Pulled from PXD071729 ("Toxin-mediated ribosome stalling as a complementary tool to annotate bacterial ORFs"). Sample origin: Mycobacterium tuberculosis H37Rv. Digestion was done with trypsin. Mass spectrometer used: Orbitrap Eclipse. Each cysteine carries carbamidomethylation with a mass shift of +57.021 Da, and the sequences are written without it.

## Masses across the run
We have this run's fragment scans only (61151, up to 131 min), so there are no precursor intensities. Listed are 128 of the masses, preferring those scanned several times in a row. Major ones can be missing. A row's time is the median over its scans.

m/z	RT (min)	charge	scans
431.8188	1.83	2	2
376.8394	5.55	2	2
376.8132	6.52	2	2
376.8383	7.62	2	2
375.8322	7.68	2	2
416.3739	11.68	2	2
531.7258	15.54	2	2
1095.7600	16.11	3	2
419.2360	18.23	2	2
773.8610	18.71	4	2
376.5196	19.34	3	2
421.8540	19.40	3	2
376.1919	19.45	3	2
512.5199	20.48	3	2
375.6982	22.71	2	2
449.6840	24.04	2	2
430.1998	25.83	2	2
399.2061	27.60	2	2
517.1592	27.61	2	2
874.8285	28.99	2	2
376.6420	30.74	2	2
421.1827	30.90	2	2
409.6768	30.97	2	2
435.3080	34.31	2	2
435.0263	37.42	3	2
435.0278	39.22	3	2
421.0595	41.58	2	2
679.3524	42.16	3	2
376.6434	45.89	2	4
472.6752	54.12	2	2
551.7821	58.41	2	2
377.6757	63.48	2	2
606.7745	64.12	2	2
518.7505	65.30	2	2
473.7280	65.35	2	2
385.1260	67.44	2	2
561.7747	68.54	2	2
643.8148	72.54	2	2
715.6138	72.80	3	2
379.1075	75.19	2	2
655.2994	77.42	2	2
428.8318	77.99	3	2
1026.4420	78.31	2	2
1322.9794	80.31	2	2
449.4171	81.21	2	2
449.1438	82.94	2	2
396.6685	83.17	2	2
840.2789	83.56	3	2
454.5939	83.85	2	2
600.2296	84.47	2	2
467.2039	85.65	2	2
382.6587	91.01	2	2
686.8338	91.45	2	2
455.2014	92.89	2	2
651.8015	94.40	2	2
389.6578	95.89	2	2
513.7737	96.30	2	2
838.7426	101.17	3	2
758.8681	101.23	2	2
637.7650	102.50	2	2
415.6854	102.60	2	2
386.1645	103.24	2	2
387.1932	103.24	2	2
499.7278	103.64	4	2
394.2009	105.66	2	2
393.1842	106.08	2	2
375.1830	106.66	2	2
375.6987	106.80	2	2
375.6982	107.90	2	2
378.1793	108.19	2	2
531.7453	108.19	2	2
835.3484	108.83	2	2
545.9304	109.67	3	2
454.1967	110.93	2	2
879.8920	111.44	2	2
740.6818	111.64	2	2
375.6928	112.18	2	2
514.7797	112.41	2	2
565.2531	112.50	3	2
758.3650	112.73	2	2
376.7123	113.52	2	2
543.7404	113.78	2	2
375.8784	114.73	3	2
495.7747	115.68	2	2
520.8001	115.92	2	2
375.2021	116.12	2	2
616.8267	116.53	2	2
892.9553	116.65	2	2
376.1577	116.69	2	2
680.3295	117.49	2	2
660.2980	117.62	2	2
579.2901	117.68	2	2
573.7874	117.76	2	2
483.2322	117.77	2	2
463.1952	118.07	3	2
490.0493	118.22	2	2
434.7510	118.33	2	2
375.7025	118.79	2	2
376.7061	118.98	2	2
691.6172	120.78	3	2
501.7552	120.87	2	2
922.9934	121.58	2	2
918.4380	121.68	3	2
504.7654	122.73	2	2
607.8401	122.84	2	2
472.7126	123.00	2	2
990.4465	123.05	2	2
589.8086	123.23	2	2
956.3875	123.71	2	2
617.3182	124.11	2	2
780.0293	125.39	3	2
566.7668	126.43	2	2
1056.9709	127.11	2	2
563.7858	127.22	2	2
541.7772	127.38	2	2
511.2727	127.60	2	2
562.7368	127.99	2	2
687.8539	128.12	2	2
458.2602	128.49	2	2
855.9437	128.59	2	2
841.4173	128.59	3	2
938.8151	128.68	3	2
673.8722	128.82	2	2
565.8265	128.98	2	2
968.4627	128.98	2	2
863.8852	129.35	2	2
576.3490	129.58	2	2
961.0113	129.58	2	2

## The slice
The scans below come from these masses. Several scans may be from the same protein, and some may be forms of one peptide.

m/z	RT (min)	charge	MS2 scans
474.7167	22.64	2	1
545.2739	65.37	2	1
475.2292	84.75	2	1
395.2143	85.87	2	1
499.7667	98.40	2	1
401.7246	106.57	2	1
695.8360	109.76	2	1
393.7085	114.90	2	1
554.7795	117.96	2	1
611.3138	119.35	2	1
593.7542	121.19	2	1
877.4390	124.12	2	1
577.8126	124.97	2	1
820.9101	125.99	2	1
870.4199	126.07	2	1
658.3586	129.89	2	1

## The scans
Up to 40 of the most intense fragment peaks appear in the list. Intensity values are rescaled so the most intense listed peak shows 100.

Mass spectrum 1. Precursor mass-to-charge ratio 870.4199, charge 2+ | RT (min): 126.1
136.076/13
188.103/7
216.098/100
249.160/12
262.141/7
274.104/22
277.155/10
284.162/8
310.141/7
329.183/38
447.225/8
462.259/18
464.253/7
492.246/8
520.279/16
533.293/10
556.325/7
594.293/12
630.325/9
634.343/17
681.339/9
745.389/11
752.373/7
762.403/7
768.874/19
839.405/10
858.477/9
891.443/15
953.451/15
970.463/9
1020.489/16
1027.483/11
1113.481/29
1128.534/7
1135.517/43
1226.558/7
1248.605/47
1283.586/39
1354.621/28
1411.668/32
Top candidate: TNIYLDEEQTASLDK [firm, 99%]
Fragment annotation:
136.076 → Y immonium
188.103 → a2
216.098 → b2
249.160 → int IY-CO
262.141 → y2
277.155 → int IY
329.183 → b3
462.259 → y4
464.253 → a4
492.246 → b4
533.293 → y5
634.343 → y6
762.403 → y7
891.443 → y8
1020.489 → y9
1135.517 → y10
1248.605 → y11
1411.668 → y12
Likely co-fragmented peptide: SDAIAGLCNSAGFGTSGR (2+, m/z 870.90): b3 274.104, y7 681.339, y8 752.373, y9 839.405, y10 953.451, y11 1113.481, y12 1226.558, y13 1283.586, y14 1354.621

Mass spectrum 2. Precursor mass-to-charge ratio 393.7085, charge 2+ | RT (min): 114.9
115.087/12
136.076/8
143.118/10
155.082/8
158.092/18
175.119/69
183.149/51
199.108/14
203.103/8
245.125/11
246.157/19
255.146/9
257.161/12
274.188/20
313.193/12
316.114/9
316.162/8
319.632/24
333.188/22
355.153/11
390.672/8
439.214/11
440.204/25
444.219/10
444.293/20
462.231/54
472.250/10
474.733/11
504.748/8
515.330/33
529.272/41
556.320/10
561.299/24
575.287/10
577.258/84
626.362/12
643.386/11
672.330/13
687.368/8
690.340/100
Top candidate: GSIGPEAR [good, 95%]
Fragment annotation:
158.092 → y1-NH3
175.119 → y1
246.157 → y2
472.250 → y4
529.272 → y5

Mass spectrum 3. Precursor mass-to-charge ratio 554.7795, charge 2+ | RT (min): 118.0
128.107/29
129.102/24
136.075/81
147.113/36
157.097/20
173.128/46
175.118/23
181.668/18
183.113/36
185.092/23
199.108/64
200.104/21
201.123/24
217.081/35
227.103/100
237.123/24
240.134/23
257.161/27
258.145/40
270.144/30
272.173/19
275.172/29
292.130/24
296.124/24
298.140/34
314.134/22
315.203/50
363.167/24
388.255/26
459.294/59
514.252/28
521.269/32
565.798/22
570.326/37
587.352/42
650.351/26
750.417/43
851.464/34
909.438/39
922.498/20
Top candidate: TDELAYTPAK [good, 90%]
Fragment annotation:
129.102 → y1-H2O
136.075 → Y immonium
147.113 → y1
201.123 → y2-NH3
217.081 → b2
315.203 → y3
650.351 → y6

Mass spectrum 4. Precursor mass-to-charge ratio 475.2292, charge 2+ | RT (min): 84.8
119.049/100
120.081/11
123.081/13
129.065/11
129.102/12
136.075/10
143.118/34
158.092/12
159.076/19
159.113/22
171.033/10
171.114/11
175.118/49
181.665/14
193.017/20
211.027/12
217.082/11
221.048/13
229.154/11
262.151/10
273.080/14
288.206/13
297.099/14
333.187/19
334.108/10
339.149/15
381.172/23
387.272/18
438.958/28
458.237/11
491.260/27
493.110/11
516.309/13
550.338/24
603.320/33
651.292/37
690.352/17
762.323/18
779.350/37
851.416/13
Top candidate: AVQCSAASR [firm, 99%]
Fragment annotation:
143.118 → a2
158.092 → y1-NH3
171.114 → b2
175.118 → y1
262.151 → y2
333.187 → y3
381.172 → y7-H2O++
491.260 → y5
651.292 → y6
762.323 → y7-NH3
779.350 → y7

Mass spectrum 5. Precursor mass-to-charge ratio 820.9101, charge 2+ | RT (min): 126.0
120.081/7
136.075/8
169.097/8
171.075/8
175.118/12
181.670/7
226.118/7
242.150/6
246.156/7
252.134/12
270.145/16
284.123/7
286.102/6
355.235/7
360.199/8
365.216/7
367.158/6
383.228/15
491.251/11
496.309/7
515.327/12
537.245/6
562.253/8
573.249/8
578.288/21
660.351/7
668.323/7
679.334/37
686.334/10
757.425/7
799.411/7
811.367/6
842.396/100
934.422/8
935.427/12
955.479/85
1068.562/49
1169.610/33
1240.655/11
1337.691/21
Top candidate: STDPATLIYTSGTTGR [firm, 99%]
Fragment annotation:
136.075 → Y immonium
169.097 → int PA
171.075 → b2-H2O
175.118 → y1
252.134 → int PAT-H2O
270.145 → int PAT
284.123 → int DPA
286.102 → b3-H2O
383.228 → int PATL
491.251 → y5
496.309 → int PATLI
573.249 → b6
578.288 → y6
660.351 → y13-H2O++
668.323 → b7-H2O
679.334 → y7
686.334 → b7
799.411 → b8
842.396 → y8
955.479 → y9
1068.562 → y10
1169.610 → y11
1240.655 → y12
1337.691 → y13

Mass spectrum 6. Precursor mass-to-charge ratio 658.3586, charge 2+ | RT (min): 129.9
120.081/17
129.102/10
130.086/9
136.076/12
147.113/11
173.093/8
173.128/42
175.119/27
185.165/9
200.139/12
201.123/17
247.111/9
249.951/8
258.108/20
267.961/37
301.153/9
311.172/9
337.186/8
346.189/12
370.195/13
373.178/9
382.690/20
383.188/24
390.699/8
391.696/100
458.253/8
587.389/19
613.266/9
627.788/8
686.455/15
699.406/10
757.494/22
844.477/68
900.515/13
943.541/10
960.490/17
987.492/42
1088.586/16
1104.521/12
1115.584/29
Top candidate: SIGDVPTGIDLTK [good, 90%]
Fragment annotation:
129.102 → y1-H2O
130.086 → y1-NH3
147.113 → y1
173.128 → a2
201.123 → b2
373.178 → b4
458.253 → y4-H2O
844.477 → y8
943.541 → y9
1115.584 → y11

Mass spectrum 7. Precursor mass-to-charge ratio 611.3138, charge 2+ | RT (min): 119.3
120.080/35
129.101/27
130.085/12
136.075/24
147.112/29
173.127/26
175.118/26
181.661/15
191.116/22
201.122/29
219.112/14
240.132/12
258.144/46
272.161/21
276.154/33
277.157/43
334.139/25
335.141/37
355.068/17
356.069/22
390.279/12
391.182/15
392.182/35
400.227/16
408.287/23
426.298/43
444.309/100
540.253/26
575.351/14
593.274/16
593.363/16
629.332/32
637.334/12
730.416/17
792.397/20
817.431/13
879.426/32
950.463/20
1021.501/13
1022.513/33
Top candidate: SLAASYGTAPAGR [firm, 99%]
Fragment annotation:
136.075 → Y immonium
173.127 → a2
175.118 → y1
201.122 → b2
240.132 → int APA
272.161 → b3
400.227 → y4
629.332 → y7
792.397 → y8
879.426 → y9
950.463 → y10
1021.501 → y11

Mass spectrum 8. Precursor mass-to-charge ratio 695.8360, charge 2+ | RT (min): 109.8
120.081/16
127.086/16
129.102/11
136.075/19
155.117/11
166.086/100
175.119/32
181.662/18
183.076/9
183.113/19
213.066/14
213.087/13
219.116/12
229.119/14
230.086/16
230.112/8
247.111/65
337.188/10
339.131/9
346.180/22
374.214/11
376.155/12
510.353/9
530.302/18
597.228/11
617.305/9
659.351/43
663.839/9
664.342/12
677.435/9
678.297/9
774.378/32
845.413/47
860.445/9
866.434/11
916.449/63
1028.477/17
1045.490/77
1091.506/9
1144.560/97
Top candidate: VM[Oxidation]VEAADEGVAQR [firm, 99%]
Fragment annotation:
175.119 → y1
183.113 → b2-CH4SO
219.116 → a2
229.119 → int VE
247.111 → b2
346.180 → b3
374.214 → y3
376.155 → int M[Oxidation]VE
530.302 → y5
659.351 → y6
663.839 → parent-CH4SO++
664.342 → parent-CH4SO++ 13C
774.378 → y7
845.413 → y8
916.449 → y9
1045.490 → y10
1144.560 → y11

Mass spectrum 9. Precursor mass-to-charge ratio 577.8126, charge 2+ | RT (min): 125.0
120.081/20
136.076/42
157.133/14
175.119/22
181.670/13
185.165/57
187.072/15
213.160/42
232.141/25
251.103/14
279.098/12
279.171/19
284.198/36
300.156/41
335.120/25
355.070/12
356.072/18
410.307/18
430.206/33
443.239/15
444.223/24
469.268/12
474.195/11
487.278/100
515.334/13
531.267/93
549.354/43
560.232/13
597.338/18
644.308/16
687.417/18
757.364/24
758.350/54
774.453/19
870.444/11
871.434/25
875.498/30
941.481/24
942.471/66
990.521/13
Top candidate: VIAINAEPN[Deamidated]GR [good, 95%]
Fragment annotation:
175.119 → y1
185.165 → a2
213.160 → b2
232.141 → y2
284.198 → b3
444.223 → y4
644.308 → y6
758.350 → y7
871.434 → y8
942.471 → y9

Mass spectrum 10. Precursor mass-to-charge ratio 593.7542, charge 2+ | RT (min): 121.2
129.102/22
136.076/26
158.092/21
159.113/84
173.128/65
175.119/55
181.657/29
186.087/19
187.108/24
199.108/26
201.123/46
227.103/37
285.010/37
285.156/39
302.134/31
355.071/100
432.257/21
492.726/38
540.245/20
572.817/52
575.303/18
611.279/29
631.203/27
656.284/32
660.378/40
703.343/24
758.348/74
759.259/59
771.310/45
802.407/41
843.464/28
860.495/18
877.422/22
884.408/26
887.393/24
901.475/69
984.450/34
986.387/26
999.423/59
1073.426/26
Top candidate: SDPEFAYSDR [firm, 99%]
Fragment annotation:
136.076 → Y immonium
158.092 → y1-NH3
175.119 → y1
492.726 → y8++
540.245 → y4
611.279 → y5
758.348 → y6
887.393 → y7
984.450 → y8
Likely co-fragmented peptide: SVDIDGCTYR (2+, m/z 593.26): b2 187.108, b3 302.134, y5 656.284, y6 771.310, y8 999.423

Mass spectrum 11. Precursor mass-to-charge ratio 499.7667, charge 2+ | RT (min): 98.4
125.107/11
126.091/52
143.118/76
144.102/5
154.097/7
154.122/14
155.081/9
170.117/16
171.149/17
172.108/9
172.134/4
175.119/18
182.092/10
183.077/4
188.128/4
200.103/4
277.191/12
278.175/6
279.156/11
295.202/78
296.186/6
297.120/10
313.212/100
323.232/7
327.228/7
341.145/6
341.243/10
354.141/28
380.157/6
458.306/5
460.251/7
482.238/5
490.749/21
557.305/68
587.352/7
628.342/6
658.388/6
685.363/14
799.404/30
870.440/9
Top candidate: [Gln->pyro-Glu]-QSAAAELGLR [good, 90%]
Fragment annotation:
175.119 → y1
341.145 → b4
458.306 → y4
587.352 → y5
658.388 → y6
Likely co-fragmented peptide: QANGAPAVDR (2+, m/z 499.75): b2 200.103, y4 460.251, y5 557.305, y6 628.342, y7 685.363, y8 799.404, y9 870.440

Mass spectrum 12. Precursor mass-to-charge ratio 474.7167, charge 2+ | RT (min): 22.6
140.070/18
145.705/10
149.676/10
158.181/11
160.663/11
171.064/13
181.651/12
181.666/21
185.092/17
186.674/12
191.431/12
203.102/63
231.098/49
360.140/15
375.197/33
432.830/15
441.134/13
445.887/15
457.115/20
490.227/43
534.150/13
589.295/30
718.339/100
Top candidate: TEEVDAER [firm, 99%]
Fragment annotation:
203.102 → a2
231.098 → b2
360.140 → b3
375.197 → y3
490.227 → y4
589.295 → y5
718.339 → y6

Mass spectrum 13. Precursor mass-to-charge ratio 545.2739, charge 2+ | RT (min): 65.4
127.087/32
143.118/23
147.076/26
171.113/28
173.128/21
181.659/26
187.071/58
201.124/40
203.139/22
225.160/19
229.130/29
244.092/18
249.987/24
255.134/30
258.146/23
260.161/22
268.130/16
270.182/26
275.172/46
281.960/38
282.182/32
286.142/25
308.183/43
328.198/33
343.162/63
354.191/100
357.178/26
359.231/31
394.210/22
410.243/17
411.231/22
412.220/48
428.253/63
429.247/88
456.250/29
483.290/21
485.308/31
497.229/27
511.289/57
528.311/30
Top candidate: unidentified

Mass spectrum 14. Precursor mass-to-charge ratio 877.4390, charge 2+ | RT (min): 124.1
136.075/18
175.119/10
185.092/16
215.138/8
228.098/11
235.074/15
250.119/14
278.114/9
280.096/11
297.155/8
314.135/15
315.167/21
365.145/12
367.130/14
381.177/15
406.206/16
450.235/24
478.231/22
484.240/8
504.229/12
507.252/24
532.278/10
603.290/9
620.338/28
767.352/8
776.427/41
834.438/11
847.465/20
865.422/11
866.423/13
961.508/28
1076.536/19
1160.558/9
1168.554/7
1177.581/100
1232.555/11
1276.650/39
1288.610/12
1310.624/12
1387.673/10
Top candidate: LSNYVTDNAGVLTSSGR [firm, 99%]
Fragment annotation:
136.075 → Y immonium
175.119 → y1
215.138 → int LT
250.119 → int NY-CO
278.114 → int NY
297.155 → b3-H2O
315.167 → b3
365.145 → int SNY
406.206 → y4
450.235 → a4
478.231 → b4
507.252 → y5
620.338 → y6
776.427 → y8
847.465 → y9
961.508 → y10
1076.536 → y11
1160.558 → y12-NH3
1177.581 → y12
1276.650 → y13

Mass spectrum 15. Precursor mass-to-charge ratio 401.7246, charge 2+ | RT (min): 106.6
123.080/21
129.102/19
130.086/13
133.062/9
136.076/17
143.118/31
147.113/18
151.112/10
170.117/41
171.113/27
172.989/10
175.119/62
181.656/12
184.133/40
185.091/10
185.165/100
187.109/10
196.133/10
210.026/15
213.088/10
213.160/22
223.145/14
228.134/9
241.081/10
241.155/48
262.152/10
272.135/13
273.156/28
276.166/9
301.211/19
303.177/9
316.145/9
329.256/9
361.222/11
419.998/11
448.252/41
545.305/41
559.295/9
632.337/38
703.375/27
Top candidate: VASPSVSR [firm, 99%]
Fragment annotation:
143.118 → a2
171.113 → b2
175.119 → y1
262.152 → y2
273.156 → y5++
361.222 → y3
448.252 → y4
545.305 → y5
632.337 → y6
703.375 → y7

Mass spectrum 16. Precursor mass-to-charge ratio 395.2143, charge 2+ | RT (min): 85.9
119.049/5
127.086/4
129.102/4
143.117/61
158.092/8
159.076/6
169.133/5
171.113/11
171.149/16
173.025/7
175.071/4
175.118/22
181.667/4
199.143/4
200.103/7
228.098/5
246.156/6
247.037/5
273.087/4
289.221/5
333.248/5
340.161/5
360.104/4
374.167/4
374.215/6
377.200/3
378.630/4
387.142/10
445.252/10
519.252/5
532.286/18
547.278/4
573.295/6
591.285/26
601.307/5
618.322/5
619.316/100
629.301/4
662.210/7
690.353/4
Top candidate: AVSSAQAR [firm, 99%]
Fragment annotation:
143.117 → a2
158.092 → y1-NH3
159.076 → int SA
171.113 → b2
175.071 → int SS
175.118 → y1
200.103 → int AQ
246.156 → y2
374.167 → int SSAQ
374.215 → y3
445.252 → y4
532.286 → y5
601.307 → y6-H2O
619.316 → y6

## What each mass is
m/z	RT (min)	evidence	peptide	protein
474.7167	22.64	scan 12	TEEVDAER	eccC3
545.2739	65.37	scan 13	unknown	-
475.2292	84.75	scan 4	AVQCSAASR	Rv2743c
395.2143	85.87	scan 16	AVSSAQAR	gyrB
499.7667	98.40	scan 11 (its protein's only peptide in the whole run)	[Gln->pyro-Glu]-QSAAAELGLR	pepE (rests on one peptide)
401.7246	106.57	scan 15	VASPSVSR	eccC3
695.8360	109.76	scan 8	VM[Oxidation]VEAADEGVAQR	glmM
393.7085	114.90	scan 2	GSIGPEAR	Rv2345
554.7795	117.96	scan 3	TDELAYTPAK	Conserved protein (CPSA-related protein) (P96872)
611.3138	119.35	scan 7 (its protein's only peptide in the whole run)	SLAASYGTAPAGR	mbtC (rests on one peptide)
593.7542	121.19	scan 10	SDPEFAYSDR	gyrB
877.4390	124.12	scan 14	LSNYVTDNAGVLTSSGR	Rv2345
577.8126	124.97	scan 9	VIAINAEPN[Deamidated]GR	glmM
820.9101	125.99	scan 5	STDPATLIYTSGTTGR	fadD15
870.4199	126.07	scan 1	TNIYLDEEQTASLDK	vapB10
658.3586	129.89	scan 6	SIGDVPTGIDLTK	eccC3

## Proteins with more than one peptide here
- Scans 2 and 14: 2 peptides of UPF0603 protein Rv2345 (Rv2345, P9WFJ5). These scans cover residues 32-48 and 541-548 of its 660 residues.
- Scans 6, 12 and 15: 3 peptides of ESX-3 secretion system protein EccC3 (eccC3, P9WNA9). These scans cover residues 94-101, 199-211 and 655-662 of its 1330 residues.
- Scans 8 and 9: 2 peptides of Phosphoglucosamine mutase (glmM, P9WN41). These scans cover residues 203-213 and 423-435 of its 448 residues.
- Scans 10 and 16: 2 peptides of DNA gyrase subunit B (gyrB, P9WG45). These scans cover residues 410-417 and 576-585 of its 675 residues.